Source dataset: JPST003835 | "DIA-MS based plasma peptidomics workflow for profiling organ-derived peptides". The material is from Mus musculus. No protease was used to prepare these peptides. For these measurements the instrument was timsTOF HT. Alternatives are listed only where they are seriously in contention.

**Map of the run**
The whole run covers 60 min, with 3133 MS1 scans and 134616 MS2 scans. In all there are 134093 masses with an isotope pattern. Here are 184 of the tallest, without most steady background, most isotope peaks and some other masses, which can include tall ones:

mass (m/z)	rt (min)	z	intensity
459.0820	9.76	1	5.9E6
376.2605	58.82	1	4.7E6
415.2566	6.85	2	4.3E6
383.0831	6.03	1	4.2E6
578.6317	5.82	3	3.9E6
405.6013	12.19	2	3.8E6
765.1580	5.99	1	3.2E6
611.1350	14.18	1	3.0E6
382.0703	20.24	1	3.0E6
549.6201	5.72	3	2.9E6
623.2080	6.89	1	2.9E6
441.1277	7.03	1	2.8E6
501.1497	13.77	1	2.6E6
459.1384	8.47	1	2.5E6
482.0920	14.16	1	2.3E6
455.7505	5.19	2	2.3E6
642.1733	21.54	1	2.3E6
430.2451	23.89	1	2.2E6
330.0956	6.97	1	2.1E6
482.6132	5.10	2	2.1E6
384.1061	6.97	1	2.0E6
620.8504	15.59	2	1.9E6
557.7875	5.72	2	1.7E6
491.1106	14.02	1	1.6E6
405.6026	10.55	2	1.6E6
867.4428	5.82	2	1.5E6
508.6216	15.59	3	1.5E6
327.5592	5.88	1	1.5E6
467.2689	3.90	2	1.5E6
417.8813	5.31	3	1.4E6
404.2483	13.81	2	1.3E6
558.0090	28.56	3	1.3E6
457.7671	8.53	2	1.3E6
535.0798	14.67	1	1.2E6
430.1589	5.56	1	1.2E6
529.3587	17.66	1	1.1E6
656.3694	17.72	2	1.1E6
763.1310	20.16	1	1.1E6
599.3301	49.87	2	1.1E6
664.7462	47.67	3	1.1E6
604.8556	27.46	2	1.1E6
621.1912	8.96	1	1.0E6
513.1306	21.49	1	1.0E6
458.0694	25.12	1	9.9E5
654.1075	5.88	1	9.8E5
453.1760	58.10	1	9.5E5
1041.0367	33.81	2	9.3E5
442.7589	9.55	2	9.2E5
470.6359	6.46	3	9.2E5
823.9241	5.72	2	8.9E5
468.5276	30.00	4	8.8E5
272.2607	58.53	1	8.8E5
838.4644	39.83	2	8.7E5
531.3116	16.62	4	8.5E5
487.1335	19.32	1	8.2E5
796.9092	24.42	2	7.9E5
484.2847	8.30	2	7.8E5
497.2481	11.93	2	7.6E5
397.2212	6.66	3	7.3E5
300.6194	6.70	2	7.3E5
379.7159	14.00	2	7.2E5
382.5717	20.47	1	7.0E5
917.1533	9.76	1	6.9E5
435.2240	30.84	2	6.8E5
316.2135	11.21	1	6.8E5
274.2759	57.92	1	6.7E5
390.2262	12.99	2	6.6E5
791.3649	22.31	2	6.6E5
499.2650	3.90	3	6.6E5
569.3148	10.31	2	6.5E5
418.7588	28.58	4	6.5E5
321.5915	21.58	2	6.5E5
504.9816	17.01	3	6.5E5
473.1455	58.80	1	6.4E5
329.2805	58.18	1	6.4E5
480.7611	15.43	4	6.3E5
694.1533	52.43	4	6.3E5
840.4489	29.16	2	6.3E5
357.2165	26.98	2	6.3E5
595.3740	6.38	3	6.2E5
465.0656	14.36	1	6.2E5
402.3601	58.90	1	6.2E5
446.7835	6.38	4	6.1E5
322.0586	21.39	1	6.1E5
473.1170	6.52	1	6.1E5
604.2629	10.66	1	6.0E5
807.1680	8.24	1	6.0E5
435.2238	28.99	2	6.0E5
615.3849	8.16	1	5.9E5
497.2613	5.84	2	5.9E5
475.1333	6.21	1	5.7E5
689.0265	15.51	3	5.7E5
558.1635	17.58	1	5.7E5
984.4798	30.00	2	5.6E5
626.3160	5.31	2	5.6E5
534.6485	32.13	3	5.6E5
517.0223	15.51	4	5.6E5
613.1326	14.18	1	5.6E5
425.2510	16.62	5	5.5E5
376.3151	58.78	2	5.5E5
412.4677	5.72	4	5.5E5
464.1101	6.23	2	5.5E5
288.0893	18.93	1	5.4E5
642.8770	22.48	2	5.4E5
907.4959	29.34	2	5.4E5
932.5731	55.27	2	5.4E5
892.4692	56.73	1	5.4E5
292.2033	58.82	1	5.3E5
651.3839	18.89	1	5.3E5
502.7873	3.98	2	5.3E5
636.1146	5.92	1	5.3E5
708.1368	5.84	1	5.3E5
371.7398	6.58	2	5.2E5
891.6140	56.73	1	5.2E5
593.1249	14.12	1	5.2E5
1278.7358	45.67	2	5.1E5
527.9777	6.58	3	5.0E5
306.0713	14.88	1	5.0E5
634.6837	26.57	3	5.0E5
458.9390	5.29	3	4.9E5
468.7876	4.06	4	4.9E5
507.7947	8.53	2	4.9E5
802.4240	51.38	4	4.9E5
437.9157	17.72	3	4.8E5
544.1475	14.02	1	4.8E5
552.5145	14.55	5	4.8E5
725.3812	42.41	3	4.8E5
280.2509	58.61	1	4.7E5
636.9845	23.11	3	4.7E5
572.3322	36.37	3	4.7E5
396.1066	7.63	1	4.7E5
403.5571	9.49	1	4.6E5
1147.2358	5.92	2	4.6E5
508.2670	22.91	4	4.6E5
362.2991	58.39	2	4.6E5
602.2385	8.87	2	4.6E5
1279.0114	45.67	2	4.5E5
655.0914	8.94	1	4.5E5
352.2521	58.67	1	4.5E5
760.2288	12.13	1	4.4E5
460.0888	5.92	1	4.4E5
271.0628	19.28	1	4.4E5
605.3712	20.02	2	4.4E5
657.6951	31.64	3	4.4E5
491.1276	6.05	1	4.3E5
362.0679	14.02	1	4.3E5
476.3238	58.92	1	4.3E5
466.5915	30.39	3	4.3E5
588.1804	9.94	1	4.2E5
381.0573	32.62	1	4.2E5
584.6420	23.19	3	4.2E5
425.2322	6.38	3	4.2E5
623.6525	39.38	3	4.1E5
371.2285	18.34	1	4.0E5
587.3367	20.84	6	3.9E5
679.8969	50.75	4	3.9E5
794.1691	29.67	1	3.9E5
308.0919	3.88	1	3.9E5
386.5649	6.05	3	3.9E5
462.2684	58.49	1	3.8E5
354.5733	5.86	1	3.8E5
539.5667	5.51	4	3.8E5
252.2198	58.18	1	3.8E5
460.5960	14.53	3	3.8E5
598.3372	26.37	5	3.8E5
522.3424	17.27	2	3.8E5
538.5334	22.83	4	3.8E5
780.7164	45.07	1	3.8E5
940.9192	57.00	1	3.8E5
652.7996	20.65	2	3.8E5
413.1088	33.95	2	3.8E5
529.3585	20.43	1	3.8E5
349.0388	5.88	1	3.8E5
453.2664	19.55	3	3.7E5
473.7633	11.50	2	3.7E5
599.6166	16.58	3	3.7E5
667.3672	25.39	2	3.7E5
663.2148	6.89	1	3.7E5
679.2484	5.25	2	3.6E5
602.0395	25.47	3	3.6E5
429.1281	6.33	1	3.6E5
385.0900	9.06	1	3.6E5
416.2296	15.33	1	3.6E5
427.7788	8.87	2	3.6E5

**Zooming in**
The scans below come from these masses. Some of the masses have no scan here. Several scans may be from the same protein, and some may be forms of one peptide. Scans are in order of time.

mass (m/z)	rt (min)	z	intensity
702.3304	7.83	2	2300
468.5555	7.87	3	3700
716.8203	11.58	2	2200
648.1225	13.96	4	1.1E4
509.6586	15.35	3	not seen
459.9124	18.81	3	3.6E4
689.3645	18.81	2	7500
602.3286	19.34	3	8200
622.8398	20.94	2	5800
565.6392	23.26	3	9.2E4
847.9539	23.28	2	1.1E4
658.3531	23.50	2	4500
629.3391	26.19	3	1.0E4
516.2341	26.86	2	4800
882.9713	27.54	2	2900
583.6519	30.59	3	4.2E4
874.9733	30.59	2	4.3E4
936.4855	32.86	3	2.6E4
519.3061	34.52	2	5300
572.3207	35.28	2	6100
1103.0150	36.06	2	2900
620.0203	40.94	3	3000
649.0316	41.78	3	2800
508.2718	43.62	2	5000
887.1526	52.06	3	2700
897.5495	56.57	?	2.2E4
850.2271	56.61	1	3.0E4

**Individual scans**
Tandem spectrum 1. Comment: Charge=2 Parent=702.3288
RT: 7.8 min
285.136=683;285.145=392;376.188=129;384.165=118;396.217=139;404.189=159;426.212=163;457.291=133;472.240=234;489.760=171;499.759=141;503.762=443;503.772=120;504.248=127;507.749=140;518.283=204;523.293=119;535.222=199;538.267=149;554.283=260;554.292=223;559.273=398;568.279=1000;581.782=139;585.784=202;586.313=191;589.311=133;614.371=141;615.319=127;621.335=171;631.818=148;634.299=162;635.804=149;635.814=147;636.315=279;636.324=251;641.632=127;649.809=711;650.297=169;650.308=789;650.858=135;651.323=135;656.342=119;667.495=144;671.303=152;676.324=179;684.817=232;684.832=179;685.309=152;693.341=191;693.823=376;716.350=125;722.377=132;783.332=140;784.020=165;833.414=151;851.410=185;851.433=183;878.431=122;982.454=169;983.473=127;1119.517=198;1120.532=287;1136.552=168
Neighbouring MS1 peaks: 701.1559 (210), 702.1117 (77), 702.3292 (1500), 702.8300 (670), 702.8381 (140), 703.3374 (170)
Peptide: HFHAKFTHEYS
Reliability: 99%
Also possible: none close
From: Alanine aminotransferase 1 (Gpt, Q8QZR5)
Ion assignments: 285.136 b2+, 376.188 b6-NH3++, 404.189 b3-H2O+, 426.212 b7-H2O++, 503.762 b8++, 535.222 y4+, 559.273 b9-H2O++, 568.279 b9++, 621.335 b5+, 649.809 b10++, 650.308 b10++ isotope, 693.823 p-NH3++, 783.332 y6+, 851.433 b7-H2O+, 982.454 y8+, 1119.517 y9+

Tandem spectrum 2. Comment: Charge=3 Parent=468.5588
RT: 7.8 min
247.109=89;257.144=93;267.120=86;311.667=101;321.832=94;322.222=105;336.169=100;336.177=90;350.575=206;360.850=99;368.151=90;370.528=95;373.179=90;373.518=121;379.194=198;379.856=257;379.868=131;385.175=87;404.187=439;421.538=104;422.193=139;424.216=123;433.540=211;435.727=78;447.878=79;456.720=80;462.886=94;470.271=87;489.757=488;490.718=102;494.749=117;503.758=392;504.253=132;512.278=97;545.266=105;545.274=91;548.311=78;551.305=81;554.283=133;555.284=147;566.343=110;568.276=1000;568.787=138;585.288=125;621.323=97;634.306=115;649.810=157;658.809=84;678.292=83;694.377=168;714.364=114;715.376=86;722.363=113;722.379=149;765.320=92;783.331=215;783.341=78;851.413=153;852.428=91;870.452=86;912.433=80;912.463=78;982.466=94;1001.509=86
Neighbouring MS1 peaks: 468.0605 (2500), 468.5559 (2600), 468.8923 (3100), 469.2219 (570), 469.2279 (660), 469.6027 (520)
The same neutral mass as scan 1, in a different charge state and at about the same time. The peaks in common include scan 1's b5+, b8++, b9++, b10++, y6+ and y8+.
Peptide: HFHAKFTHEYS
Reliability: 99%
Also possible: none close
From: Alanine aminotransferase 1 (Gpt, Q8QZR5)
Ion assignments: 257.144 a2+, 267.120 b2-H2O+, 404.187 b3-H2O+, 422.193 b3+, 494.749 b8-H2O++, 503.758 b8++, 568.276 b9++, 621.323 b5+, 649.810 b10++, 765.320 y6-H2O+, 783.331 y6+, 982.466 y8+

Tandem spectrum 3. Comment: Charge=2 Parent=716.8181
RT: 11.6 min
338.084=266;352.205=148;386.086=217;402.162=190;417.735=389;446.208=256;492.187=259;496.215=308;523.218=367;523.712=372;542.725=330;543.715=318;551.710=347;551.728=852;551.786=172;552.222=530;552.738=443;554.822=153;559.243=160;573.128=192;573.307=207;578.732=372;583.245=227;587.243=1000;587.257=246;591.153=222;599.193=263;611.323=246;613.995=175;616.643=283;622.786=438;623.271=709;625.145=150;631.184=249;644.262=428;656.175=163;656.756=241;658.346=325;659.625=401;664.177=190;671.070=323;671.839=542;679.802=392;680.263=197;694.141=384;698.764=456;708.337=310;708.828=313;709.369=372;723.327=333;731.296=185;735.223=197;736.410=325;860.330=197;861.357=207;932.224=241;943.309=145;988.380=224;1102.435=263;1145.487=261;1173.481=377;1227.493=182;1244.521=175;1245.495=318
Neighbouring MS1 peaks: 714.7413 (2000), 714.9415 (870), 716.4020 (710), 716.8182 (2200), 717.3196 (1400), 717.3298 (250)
Peptide: (ac)-ADRDSGSEQGGAALG
Reliability: 99%
Also possible: none close
From: Transcriptional activator protein Pur-alpha (Pura, P42669)
Ion assignments: 402.162 internal GSEQ, 523.218 b10++, 542.725 b11-H2O++, 551.728 b11++, 573.307 y7+, 578.732 b12-NH3++, 587.243 b5+, 644.262 b6+, 731.296 b7+, 860.330 b8+, 988.380 b9+, 1102.435 b11+, 1145.487 a12+, 1173.481 b12+, 1227.493 b13-NH3+, 1244.521 b13+

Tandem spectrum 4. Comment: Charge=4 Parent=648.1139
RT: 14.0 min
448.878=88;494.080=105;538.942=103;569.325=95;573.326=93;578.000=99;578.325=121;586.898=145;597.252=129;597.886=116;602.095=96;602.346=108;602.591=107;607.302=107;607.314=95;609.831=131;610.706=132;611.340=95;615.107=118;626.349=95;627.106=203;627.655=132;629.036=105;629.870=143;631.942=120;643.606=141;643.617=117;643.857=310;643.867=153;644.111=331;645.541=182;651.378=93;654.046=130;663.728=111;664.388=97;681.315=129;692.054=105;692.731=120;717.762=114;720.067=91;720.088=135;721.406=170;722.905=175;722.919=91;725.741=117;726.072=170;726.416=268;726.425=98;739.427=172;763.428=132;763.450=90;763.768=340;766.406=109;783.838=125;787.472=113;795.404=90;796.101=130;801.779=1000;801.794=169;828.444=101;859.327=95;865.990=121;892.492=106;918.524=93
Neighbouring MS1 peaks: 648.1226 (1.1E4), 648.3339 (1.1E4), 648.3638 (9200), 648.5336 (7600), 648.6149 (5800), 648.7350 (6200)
Peptide: SVDLTNKTTGKLIAQGRHTKHLGN
Reliability: 90%
Also possible: none close
From: Acyl-coenzyme A thioesterase 13 (Acot13, Q9CQR4)
Ion assignments: 609.831 y11++, 611.340 y17+++, 626.349 y23++++, 643.606 p-H2O++++, 643.857 p-NH3++++, 644.111 p-NH3++++ isotope, 654.046 y18+++, 692.054 y19+++, 722.905 y13++, 725.741 y20+++, 726.072 y20+++ isotope, 763.428 y21+++, 763.768 y21+++ isotope, 801.779 y22+++, 865.990 y16++, 892.492 b17++

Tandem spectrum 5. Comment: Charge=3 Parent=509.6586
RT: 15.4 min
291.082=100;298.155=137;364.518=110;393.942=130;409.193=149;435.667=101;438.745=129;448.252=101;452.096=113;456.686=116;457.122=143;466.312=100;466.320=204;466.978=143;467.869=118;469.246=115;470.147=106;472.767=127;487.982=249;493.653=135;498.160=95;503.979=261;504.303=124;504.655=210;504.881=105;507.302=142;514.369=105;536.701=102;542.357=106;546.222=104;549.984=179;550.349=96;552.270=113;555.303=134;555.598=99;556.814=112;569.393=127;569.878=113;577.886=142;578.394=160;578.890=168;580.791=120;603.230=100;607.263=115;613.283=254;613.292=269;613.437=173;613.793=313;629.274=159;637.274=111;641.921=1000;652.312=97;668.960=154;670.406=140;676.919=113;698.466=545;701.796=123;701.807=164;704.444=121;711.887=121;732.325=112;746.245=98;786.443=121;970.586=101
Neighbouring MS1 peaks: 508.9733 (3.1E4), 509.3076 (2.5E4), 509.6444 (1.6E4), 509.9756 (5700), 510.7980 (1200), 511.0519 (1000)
Peptide: MLQKREKVLLLR
Reliability: 99%
Also possible: none close
From: DIS3-like exonuclease 1 (Dis3l, Q8C0S1)
Ion assignments: 503.979 p-NH3+++, 507.302 b8++, 514.369 y4+, 577.886 y9++, 613.437 y5+, 641.921 y10++, 676.919 b11++, 698.466 y11++, 786.443 b6+

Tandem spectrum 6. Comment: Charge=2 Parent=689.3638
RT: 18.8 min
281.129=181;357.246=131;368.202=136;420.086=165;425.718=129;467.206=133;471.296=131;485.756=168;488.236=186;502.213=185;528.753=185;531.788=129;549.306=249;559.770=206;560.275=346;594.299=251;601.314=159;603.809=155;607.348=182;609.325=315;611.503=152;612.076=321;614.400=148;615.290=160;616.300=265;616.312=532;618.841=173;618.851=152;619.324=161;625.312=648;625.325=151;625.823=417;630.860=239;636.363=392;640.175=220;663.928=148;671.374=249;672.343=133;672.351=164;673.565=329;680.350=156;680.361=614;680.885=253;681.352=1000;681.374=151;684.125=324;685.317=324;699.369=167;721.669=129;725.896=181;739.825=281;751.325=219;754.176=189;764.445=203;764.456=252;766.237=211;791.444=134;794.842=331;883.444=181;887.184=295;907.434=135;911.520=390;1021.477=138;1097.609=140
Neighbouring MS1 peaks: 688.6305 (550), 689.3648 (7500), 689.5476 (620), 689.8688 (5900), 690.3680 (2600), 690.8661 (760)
Peptide: (ac)-THWFHRNPLK
Reliability: 99%
Also possible: none close
From: BRO1 domain-containing protein BROX (Brox, Q8K2Q7)
Ion assignments: 281.129 b2+, 357.246 y3+, 467.206 b3+, 471.296 y4+, 549.306 y8++, 559.770 b8++, 609.325 y9-NH3++, 616.312 b9++, 680.361 p-H2O++, 751.325 b5+, 764.456 y6+, 907.434 b6+, 911.520 y7+, 1021.477 b7+, 1097.609 y8+

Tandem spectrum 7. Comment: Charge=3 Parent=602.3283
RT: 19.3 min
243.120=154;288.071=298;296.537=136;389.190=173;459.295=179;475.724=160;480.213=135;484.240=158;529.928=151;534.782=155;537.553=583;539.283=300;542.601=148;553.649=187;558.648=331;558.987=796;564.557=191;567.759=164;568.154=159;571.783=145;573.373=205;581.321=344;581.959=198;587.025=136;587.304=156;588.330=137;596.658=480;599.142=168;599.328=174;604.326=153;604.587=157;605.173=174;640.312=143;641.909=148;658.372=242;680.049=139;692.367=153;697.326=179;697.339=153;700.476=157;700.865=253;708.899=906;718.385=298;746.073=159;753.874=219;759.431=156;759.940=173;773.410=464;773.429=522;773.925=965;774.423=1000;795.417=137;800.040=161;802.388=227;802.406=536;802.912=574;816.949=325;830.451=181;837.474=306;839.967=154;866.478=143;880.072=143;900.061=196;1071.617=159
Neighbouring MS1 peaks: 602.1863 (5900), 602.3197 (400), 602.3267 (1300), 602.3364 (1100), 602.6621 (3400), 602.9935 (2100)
Peptide: MKETIMNQEKLAKLQ
Reliability: 99%
Also possible: none close
From: Transcription factor BTF3 (Btf3, Q64152)
Ion assignments: 243.120 b2-NH3+, 389.190 b3+, 459.295 y4+, 480.213 b8-NH3++, 558.648 y14+++, 596.658 p-NH3+++, 658.372 y11++, 700.476 y6+, 708.899 y12++, 773.410 b13++, 837.474 y14++, 1071.617 y9+

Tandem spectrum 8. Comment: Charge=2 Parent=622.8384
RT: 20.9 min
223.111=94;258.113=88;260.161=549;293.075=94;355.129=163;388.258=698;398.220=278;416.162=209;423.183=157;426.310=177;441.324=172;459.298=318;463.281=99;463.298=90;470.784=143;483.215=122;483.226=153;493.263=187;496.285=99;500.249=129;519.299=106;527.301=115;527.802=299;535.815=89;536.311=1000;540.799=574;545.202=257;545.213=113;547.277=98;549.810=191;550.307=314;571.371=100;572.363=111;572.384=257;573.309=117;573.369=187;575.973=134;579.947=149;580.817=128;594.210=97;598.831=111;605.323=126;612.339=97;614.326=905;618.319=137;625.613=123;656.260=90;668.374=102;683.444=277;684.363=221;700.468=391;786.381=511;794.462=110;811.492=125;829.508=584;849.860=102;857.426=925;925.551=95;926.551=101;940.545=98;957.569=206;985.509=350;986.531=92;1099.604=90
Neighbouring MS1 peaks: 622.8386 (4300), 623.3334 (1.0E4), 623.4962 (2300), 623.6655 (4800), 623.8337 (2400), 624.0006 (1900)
Relative to scan 7, this peptide measures about 560.30 Da lighter. Recurring here: that scan's y4+ and y6+. Moved by the same mass, divided by the ion's charge: that scan's b13++ to 493.263 (b8++ here).
Peptide: (ac)-MNQEKLAKLQ
Reliability: 99%
Also possible: none close
From: Transcription factor BTF3 (Btf3, Q64152) (or a close relative)
Ion assignments: 260.161 y2+, 388.258 y3+, 416.162 b3+, 426.310 internal LAKL, 459.298 y4+, 470.784 y8-NH3++, 493.263 b8++, 500.249 internal NQEK, 527.301 y9-H2O++, 527.802 y9-NH3++, 536.311 y9++, 540.799 b9-H2O++, 545.202 b4+, 549.810 b9++, 572.384 y5+, 614.326 p-NH3++, 656.260 b5-NH3+, 683.444 y6-NH3+, 700.468 y6+, 786.381 b6+, 811.492 y7-H2O+, 829.508 y7+, 857.426 b7+, 940.545 y8-NH3+, 957.569 y8+, 985.509 b8+

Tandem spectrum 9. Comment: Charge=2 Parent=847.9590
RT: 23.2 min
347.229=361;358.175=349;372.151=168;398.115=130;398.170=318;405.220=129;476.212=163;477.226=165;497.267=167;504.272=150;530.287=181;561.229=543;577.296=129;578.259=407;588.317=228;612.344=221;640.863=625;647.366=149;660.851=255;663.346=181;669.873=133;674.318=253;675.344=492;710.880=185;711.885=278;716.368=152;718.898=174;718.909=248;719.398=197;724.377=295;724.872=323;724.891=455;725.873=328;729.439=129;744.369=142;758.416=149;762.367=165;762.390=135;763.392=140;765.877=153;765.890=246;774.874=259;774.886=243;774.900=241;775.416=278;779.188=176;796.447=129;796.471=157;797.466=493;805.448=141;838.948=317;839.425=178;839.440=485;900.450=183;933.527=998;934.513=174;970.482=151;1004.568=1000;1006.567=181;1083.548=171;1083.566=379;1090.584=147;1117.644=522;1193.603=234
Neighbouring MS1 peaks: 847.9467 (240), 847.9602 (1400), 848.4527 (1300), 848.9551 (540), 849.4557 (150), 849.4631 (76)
Peptide: SGNVGYLAHAIHQVTK
Reliability: 99%
Also possible: none close
From: Aspartate aminotransferase, mitochondrial (Got2, P05202)
Ion assignments: 347.229 y3+, 358.175 b4+, 398.170 b5-NH3+, 477.226 b10-NH3++, 561.229 b6-NH3+, 578.259 b6+, 612.344 y5+, 640.863 y11++, 660.851 y12-NH3++, 674.318 b7-NH3+, 718.909 y13++, 724.377 b14++, 724.872 b14++ isotope, 744.369 b8-H2O+, 762.367 b8+, 765.890 b15-H2O++, 774.900 b15++, 796.471 y7+, 838.948 p-H2O++, 839.440 p-NH3++, 933.527 y8+, 970.482 b10+, 1004.568 y9+, 1083.566 b11+, 1117.644 y10+

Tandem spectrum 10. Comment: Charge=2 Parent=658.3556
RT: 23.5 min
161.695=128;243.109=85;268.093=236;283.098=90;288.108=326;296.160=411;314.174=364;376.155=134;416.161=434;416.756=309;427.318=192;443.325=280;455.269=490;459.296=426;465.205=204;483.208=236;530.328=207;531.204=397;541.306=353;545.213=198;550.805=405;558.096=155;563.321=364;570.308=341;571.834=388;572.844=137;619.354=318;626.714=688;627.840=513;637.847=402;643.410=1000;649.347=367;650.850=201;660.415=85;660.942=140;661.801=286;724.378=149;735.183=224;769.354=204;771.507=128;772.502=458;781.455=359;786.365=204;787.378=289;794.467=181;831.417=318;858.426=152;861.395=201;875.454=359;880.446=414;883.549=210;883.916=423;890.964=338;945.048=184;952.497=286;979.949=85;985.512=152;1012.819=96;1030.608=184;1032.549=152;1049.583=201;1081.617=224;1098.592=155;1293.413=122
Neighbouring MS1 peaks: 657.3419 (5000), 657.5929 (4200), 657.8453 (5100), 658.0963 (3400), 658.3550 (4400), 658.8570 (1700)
Relative to scan 8, the neutral mass is about 71.03 Da heavier. Recurring here: that scan's b3+, b4+ and b8+. Moved by the same mass, divided by the ion's charge: scan 8's y3+ to 459.296 (y4+ here), y4+ to 530.328 (y5+ here), y5+ to 643.410 (y6+ here), y6+ to 771.507 (y7+ here), y9++ to 571.834 (y10++ here).
Peptide: (ac)-MNQEKLAKLQA
Reliability: 99%
Also possible: none close
From: Transcription factor BTF3 (Btf3, Q64152) (or a close relative)
Ion assignments: 314.174 y3-NH3+, 416.161 b3+, 459.296 y4+, 530.328 y5+, 545.213 b4+, 563.321 y10-NH3++, 571.834 y10++, 643.410 y6+, 649.347 p-H2O++, 769.354 b6-NH3+, 771.507 y7+, 985.512 b8+, 1098.592 b9+

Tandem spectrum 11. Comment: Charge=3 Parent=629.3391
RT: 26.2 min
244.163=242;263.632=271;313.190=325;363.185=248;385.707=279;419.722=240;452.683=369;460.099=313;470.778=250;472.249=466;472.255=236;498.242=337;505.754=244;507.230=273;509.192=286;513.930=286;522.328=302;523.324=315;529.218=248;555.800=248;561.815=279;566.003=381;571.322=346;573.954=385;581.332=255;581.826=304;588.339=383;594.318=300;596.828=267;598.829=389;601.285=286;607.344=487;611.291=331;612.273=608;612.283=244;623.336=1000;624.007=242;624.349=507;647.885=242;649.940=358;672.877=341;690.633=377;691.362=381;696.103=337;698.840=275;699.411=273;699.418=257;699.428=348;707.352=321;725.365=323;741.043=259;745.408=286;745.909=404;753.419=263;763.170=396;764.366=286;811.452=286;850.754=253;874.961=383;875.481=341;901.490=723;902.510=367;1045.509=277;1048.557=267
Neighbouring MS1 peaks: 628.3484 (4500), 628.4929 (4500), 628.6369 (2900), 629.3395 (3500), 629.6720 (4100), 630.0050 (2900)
Peptide: HTSAQSILFMAKVNNPK
Reliability: 99%
Also possible: none close
From: Serine protease inhibitor A3K (Serpina3k, P07759)
Ion assignments: 244.163 y2+, 363.185 b7++, 419.722 b8++, 472.249 y4+, 507.230 b5-H2O+, 571.322 y5+, 581.332 y10++, 612.273 b6+, 623.336 p-H2O+++, 672.877 y12-NH3++, 699.418 y6+, 707.352 b7-H2O+, 725.365 b7+, 745.408 y13++, 745.909 y13++ isotope, 753.419 y7-NH3+, 874.961 y16++, 901.490 y8+, 1048.557 y9+

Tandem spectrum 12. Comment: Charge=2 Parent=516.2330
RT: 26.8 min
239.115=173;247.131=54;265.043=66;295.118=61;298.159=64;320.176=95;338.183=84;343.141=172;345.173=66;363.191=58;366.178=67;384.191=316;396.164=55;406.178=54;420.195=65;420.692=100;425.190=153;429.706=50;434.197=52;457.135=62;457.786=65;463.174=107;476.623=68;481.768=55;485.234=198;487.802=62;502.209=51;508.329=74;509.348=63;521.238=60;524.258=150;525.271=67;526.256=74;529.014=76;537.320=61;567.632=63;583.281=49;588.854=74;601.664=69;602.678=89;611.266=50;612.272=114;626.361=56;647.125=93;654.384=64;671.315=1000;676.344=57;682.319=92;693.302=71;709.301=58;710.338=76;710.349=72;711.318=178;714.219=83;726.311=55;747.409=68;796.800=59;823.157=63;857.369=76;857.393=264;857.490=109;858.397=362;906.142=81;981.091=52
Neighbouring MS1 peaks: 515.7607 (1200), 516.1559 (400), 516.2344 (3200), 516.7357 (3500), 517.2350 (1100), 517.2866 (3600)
Peptide: SSWWTHVE
Reliability: 99%
Also possible: none close
From: Aspartate aminotransferase, mitochondrial (Got2, P05202)
Ion assignments: 247.131 y2+, 338.183 internal THV, 343.141 b3-H2O+, 366.178 y3-H2O+, 384.191 y3+, 420.195 y6-H2O++, 485.234 y4+, 524.258 internal WTHV, 671.315 y5+, 857.393 y6+

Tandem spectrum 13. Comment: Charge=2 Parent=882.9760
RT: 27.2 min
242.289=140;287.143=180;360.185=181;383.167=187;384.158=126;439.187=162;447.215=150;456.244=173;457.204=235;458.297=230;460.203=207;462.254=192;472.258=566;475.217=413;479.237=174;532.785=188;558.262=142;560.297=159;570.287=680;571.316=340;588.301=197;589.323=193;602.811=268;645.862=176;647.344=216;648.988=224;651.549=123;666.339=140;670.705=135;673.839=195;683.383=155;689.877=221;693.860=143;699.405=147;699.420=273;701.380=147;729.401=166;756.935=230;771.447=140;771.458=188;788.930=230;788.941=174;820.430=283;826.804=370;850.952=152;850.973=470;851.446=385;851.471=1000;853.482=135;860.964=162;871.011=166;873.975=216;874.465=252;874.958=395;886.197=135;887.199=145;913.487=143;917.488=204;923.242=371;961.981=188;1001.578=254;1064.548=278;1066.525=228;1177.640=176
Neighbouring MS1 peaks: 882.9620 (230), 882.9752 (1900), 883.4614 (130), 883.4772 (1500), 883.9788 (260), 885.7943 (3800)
Compared with scan 11, this peptide measures about 121.06 Da lighter. Recurring here: scan 11's y4+, y5+ and y6+.
Peptide: TSAQSILFM(ox)AKVNNPK
Reliability: 99%
Also possible: none close
From: Serine protease inhibitor A3K (Serpina3k, P07759)
Ion assignments: 457.204 b5-H2O+, 472.258 y4+, 475.217 b5+, 532.785 y9++, 570.287 b6-H2O+, 571.316 y5+, 588.301 b6+, 589.323 y10++, 645.862 y11++, 647.344 b12++, 683.383 b7-H2O+, 699.420 y6+, 701.380 b7+, 756.935 y14-CH4SO++, 788.930 y14++, 850.973 p-CH4SO++, 873.975 p-H2O++, 874.465 p-NH3++, 917.488 y8+, 1064.548 y9+, 1066.525 b10+, 1177.640 y10+

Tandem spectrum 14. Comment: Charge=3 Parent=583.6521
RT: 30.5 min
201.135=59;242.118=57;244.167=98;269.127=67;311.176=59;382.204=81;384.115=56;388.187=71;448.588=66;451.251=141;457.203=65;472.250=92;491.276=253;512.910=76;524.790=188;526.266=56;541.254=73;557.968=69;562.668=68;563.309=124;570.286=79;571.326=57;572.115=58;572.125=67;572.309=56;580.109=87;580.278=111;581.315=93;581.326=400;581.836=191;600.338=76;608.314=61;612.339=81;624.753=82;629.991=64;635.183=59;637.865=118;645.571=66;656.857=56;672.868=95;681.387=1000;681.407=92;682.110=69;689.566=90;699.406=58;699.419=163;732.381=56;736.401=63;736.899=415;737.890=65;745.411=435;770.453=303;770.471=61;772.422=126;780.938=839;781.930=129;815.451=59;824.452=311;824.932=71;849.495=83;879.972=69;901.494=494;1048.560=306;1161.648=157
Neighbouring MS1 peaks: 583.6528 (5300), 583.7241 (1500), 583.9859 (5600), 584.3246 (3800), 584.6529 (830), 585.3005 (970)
Compared with scan 13, this peptide measures about 16.00 Da lighter. Shared peaks include that scan's y4+, y5+ and y6+. Moved by the same mass, divided by the ion's charge: that scan's y8+ to 901.494, y9+ to 1048.560, y9++ to 524.790, y10+ to 1161.648, y10++ to 581.326.
Peptide: TSAQSILFMAKVNNPK
Reliability: 99%
Also possible: none close
From: Serine protease inhibitor A3K (Serpina3k, P07759)
Ion assignments: 242.118 b3-H2O+, 244.167 y2+, 388.187 b4+, 451.251 y8++, 457.203 b5-H2O+, 472.250 y4+, 524.790 y9++, 570.286 b6-H2O+, 571.326 y5+, 581.326 y10++, 637.865 y11++, 672.868 y12-NH3++, 681.387 y12++, 699.419 y6+, 736.401 y13-H2O++, 736.899 y13-NH3++, 745.411 y13++, 770.453 y7+, 772.422 y14-NH3++, 780.938 y14++, 815.451 y15-H2O++, 824.452 y15++, 901.494 y8+, 1048.560 y9+, 1161.648 y10+

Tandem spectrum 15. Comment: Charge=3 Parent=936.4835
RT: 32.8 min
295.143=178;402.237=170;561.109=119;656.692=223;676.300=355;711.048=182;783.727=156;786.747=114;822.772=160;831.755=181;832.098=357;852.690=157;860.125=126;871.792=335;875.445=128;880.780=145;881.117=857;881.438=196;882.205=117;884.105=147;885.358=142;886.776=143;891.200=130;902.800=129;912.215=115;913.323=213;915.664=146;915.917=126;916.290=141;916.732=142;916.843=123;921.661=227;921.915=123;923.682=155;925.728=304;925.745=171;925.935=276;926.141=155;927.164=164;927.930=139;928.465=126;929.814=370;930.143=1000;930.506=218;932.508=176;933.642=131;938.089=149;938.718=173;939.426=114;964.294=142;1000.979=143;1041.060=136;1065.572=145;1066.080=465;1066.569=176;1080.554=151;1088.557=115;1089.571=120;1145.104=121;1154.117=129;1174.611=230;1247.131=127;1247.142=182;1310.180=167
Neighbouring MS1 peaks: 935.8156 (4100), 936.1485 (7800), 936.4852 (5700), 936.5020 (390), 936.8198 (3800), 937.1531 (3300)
Peptide: none found

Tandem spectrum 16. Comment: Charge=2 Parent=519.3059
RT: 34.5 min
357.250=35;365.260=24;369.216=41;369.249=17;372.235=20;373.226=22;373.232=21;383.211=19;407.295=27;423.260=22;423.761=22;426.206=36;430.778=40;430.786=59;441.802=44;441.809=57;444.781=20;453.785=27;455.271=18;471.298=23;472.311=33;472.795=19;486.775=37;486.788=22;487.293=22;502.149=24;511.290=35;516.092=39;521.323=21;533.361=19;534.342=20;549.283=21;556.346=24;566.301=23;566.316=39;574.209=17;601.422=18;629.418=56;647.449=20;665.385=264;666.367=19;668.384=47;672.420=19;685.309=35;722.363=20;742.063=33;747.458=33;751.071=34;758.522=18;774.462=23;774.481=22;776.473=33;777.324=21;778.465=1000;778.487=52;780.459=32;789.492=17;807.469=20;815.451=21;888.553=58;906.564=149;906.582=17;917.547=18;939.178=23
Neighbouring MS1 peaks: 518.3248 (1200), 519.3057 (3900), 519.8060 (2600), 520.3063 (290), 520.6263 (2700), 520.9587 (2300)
Peptide: MKLVRFLM
Reliability: 99%
Also possible: none close
From: Small nuclear ribonucleoprotein Sm D1 (Snrpd1, P62315)
Ion assignments: 373.226 b3+, 444.781 b7++, 453.785 y7++, 455.271 b4-NH3+, 549.283 y4-NH3+, 566.316 y4+, 665.385 y5+, 778.465 y6+, 888.553 b7+, 906.564 y7+

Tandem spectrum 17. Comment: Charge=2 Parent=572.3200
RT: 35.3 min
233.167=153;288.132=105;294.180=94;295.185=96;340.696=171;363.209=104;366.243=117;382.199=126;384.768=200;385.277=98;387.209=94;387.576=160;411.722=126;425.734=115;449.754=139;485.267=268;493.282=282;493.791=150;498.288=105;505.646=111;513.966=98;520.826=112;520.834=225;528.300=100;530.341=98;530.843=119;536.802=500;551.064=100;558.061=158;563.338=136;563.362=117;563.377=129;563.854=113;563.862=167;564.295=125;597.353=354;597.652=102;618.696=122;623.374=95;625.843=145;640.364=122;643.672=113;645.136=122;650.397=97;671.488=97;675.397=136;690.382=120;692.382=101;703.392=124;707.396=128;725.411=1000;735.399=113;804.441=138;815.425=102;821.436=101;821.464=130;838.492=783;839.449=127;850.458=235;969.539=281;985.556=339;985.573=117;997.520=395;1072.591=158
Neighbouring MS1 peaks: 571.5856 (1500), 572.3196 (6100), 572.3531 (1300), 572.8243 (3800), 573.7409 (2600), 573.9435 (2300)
Peptide: ASFLQRFFK
Reliability: 99%
Also possible: none close
From: Aspartate aminotransferase, mitochondrial (Got2, P05202)
Ion assignments: 288.132 b3-H2O+, 294.180 y2+, 363.209 y5++, 425.734 b7++, 493.282 y7++, 536.802 y8++, 597.353 y4+, 675.397 a6+, 703.392 b6+, 725.411 y5+, 821.464 y6-NH3+, 838.492 y6+, 850.458 b7+, 985.556 y7+, 997.520 b8+, 1072.591 y8+

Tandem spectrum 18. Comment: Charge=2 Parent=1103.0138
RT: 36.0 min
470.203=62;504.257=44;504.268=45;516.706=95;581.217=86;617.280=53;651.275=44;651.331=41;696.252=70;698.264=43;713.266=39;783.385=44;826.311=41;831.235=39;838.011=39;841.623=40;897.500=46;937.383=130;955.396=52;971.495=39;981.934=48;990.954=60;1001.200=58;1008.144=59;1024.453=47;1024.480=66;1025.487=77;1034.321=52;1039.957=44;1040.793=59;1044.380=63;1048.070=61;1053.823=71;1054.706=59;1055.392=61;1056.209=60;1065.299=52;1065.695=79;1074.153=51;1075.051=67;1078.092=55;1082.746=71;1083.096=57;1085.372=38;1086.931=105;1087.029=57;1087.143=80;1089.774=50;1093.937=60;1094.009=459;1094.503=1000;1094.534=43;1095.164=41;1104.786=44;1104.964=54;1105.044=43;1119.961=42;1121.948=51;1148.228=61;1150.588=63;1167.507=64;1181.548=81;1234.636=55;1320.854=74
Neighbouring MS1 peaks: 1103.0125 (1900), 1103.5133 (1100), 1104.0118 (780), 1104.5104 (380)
Peptide: QPEDQDQINIGNAMFIEKD
Reliability: 60%
Also possible: none close
From: Serine protease inhibitor A3K (Serpina3k, P07759) (or a close relative), if the peptide is right
Ion assignments: 504.268 y4+, 581.217 b5-NH3+, 651.331 y5+, 696.252 b6-NH3+, 937.383 b8-NH3+, 981.934 y17-NH3++, 1024.480 y9+, 1025.487 y9+ isotope, 1094.009 p-H2O++, 1094.503 p-NH3++, 1181.548 b10+

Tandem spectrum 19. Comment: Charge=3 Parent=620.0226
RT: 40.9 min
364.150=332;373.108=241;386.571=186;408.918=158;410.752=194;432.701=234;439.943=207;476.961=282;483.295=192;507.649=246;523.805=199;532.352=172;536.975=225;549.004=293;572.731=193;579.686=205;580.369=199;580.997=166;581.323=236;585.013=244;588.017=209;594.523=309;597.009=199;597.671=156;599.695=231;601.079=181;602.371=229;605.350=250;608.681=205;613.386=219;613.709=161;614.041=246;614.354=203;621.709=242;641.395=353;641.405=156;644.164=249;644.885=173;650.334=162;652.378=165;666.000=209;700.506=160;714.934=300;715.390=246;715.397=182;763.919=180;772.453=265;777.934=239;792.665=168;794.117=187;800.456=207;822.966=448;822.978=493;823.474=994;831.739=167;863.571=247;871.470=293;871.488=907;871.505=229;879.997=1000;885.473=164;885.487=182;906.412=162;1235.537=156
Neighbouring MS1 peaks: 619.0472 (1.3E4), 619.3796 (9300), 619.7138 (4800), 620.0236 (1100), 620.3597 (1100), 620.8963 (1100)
Peptide: VNTDFAFSLYKKLALK
Reliability: 99%
Also possible: none close
From: Serine protease inhibitor A3K (Serpina3k, P07759)
Ion assignments: 364.150 internal TDF, 532.352 y9++, 614.354 p-NH3+++, 641.405 y11++, 700.506 y6+, 714.934 y12++, 772.453 y13++, 822.966 y14++, 863.571 y7+, 871.488 y15-NH3++, 879.997 y15++

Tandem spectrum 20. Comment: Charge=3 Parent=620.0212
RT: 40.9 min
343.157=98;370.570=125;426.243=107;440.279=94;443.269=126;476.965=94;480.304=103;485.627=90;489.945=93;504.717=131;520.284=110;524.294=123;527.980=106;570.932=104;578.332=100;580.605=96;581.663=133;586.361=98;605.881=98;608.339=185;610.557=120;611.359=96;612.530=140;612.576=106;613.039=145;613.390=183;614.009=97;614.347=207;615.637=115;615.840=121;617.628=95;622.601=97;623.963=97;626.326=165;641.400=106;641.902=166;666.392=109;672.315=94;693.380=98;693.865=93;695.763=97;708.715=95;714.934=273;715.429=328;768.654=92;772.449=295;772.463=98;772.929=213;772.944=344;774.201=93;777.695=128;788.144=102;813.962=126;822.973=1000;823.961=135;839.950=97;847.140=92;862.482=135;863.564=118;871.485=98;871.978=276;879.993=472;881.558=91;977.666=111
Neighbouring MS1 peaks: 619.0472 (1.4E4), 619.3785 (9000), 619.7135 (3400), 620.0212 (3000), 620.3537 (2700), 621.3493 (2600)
The same precursor as scan 19 and at about the same time. The peaks in common include that scan's y7+, y11++, y12++, y13++, y14++ and y15++.
Peptide: VNTDFAFSLYKKLALK
Reliability: 90%
Also possible: none close
From: Serine protease inhibitor A3K (Serpina3k, P07759)
Ion assignments: 605.881 y10++, 614.347 p-NH3+++, 641.400 y11++, 641.902 y11++ isotope, 714.934 y12++, 772.449 y13++, 772.944 y13++ isotope, 813.962 y14-H2O++, 822.973 y14++, 863.564 y7+, 871.485 y15-NH3++, 879.993 y15++

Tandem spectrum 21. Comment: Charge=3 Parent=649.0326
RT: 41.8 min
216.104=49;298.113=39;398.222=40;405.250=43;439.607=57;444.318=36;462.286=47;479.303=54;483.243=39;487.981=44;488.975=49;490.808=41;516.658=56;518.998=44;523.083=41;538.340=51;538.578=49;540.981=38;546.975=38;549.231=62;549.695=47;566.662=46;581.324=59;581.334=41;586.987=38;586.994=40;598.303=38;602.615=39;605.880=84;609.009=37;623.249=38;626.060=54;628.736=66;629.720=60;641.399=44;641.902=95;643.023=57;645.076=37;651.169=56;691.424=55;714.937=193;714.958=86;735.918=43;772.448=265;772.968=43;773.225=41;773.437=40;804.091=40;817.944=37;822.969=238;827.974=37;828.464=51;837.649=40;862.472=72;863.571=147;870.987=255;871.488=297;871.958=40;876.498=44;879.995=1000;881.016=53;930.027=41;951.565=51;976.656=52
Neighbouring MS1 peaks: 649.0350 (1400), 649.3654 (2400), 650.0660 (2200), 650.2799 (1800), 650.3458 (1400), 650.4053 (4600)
Compared with scan 19, this peptide measures about 87.03 Da heavier. The peaks in common include scan 19's y7+, y11++, y12++, y13++, y14++ and y15++.
Peptide: SVNTDFAFSLYKKLALK
Reliability: 99%
Also possible: none close
From: Serine protease inhibitor A3K (Serpina3k, P07759)
Ion assignments: 405.250 internal LYK, 444.318 y4+, 586.994 y15+++, 605.880 y10++, 641.399 y11++, 643.023 p-H2O+++, 714.937 y12++, 772.448 y13++, 822.969 y14++, 863.571 y7+, 870.987 y15-H2O++, 871.488 y15-NH3++, 879.995 y15++, 976.656 y8+

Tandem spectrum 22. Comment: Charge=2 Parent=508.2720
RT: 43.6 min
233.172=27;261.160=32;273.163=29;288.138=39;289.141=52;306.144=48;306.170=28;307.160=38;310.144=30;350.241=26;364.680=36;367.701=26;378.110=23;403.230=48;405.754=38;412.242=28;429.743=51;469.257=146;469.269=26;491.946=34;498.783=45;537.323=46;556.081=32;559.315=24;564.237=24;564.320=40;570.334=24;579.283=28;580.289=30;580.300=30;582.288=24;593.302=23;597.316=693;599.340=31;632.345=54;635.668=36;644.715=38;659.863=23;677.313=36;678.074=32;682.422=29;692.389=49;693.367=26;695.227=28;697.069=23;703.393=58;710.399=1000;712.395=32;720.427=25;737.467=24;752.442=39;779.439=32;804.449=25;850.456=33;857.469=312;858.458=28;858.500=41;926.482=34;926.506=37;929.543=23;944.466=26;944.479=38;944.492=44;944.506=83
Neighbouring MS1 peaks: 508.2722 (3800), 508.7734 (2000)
Compared with scan 17, the neutral mass is about 128.10 Da lighter. Recurring here: scan 17's b6+ and b7+. Moved by the same mass: scan 17's y4+ to 469.257 (y3+ here), y5+ to 597.316 (y4+ here), y6+ to 710.399 (y5+ here), y7+ to 857.469 (y6+ here), y8+ to 944.506 (y7+ here).
Peptide: ASFLQRFF
Reliability: 99%
Also possible: none close
From: Aspartate aminotransferase, mitochondrial (Got2, P05202)
Ion assignments: 261.160 internal FL, 288.138 b3-H2O+, 306.144 b3+, 469.257 y3+, 580.289 y4-NH3+, 597.316 y4+, 693.367 y5-NH3+, 703.393 b6+, 710.399 y5+, 850.456 b7+, 857.469 y6+, 926.482 y7-H2O+, 944.506 y7+

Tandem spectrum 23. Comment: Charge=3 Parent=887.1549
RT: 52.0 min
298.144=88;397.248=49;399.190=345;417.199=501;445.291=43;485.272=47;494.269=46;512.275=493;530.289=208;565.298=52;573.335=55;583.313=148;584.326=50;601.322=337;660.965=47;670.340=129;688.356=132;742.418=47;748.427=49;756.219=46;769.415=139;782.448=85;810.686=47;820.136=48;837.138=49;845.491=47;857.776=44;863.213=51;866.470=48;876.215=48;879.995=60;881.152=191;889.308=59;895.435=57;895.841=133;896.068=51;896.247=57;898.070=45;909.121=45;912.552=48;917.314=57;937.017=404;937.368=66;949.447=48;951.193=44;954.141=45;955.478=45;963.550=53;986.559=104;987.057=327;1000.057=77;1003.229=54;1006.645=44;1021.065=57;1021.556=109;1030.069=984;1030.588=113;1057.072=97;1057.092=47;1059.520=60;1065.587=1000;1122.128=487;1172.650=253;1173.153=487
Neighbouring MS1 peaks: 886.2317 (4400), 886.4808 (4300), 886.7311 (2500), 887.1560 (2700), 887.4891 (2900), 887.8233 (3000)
Peptide: DSLTLASVNTDFAFSLYKKLALKN
Reliability: 90%
Also possible: none close
From: Serine protease inhibitor A3K (Serpina3k, P07759)
Ion assignments: 298.144 b3-H2O+, 399.190 b4-H2O+, 417.199 b4+, 512.275 b5-H2O+, 530.289 b5+, 583.313 b6-H2O+, 601.322 b6+, 670.340 b7-H2O+, 688.356 b7+, 769.415 b8-H2O+, 879.995 y15++, 881.152 p-H2O+++, 937.017 y16++, 986.559 y17++, 1021.065 y18-H2O++, 1021.556 y18-NH3++, 1030.069 y18++, 1057.072 y19-NH3++, 1065.587 y19++, 1122.128 y20++, 1172.650 y21++, 1173.153 y21++ isotope

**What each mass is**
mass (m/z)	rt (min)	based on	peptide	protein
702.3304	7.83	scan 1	HFHAKFTHEYS	Gpt
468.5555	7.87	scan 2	HFHAKFTHEYS	Gpt
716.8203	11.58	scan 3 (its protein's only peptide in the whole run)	(ac)-ADRDSGSEQGGAALG	Pura (rests on one peptide)
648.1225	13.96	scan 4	SVDLTNKTTGKLIAQGRHTKHLGN	Acot13
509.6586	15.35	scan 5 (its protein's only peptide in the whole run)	MLQKREKVLLLR	Dis3l (rests on one peptide)
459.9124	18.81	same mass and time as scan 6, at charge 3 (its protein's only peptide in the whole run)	(ac)-THWFHRNPLK	Brox (rests on one peptide)
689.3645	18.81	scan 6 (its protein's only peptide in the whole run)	(ac)-THWFHRNPLK	Brox (rests on one peptide)
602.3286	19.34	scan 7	MKETIMNQEKLAKLQ	Btf3
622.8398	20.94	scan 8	(ac)-MNQEKLAKLQ	Btf3 (or a close relative)
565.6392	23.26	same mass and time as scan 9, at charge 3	SGNVGYLAHAIHQVTK	Got2
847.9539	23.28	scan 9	SGNVGYLAHAIHQVTK	Got2
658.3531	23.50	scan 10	(ac)-MNQEKLAKLQA	Btf3 (or a close relative)
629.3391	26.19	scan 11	HTSAQSILFMAKVNNPK	Serpina3k
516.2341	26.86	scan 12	SSWWTHVE	Got2
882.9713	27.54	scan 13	TSAQSILFM(ox)AKVNNPK	Serpina3k
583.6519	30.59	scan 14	TSAQSILFMAKVNNPK	Serpina3k
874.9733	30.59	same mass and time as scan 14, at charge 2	TSAQSILFMAKVNNPK	Serpina3k
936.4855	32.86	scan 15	unassigned	-
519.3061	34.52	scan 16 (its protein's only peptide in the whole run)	MKLVRFLM	Snrpd1 (rests on one peptide)
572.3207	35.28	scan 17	ASFLQRFFK	Got2
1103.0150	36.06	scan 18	QPEDQDQINIGNAMFIEKD (uncertain)	Serpina3k (or a close relative), if the peptide is right
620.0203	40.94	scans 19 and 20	VNTDFAFSLYKKLALK	Serpina3k
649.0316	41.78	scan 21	SVNTDFAFSLYKKLALK	Serpina3k
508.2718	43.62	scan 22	ASFLQRFF	Got2
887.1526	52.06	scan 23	DSLTLASVNTDFAFSLYKKLALKN	Serpina3k
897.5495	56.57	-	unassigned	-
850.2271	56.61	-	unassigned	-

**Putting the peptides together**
- Scans 7, 8 and 10: 3 peptides of Transcription factor BTF3 (Btf3, Q64152). These scans cover residues 43-58 of its 204 residues. 2 of the peptides could also come from a close relative.
- Scans 9, 12, 17 and 22: 4 peptides of Aspartate aminotransferase, mitochondrial (Got2, P05202). These scans cover residues 30-37, 142-150 and 415-430 of its 430 residues.
- Scans 11, 13, 14, 19, 20, 21 and 23: 5 peptides of Serine protease inhibitor A3K (Serpina3k, P07759). These scans cover residues 44-67 and 402-418 of its 418 residues. Scan 18 may belong here too.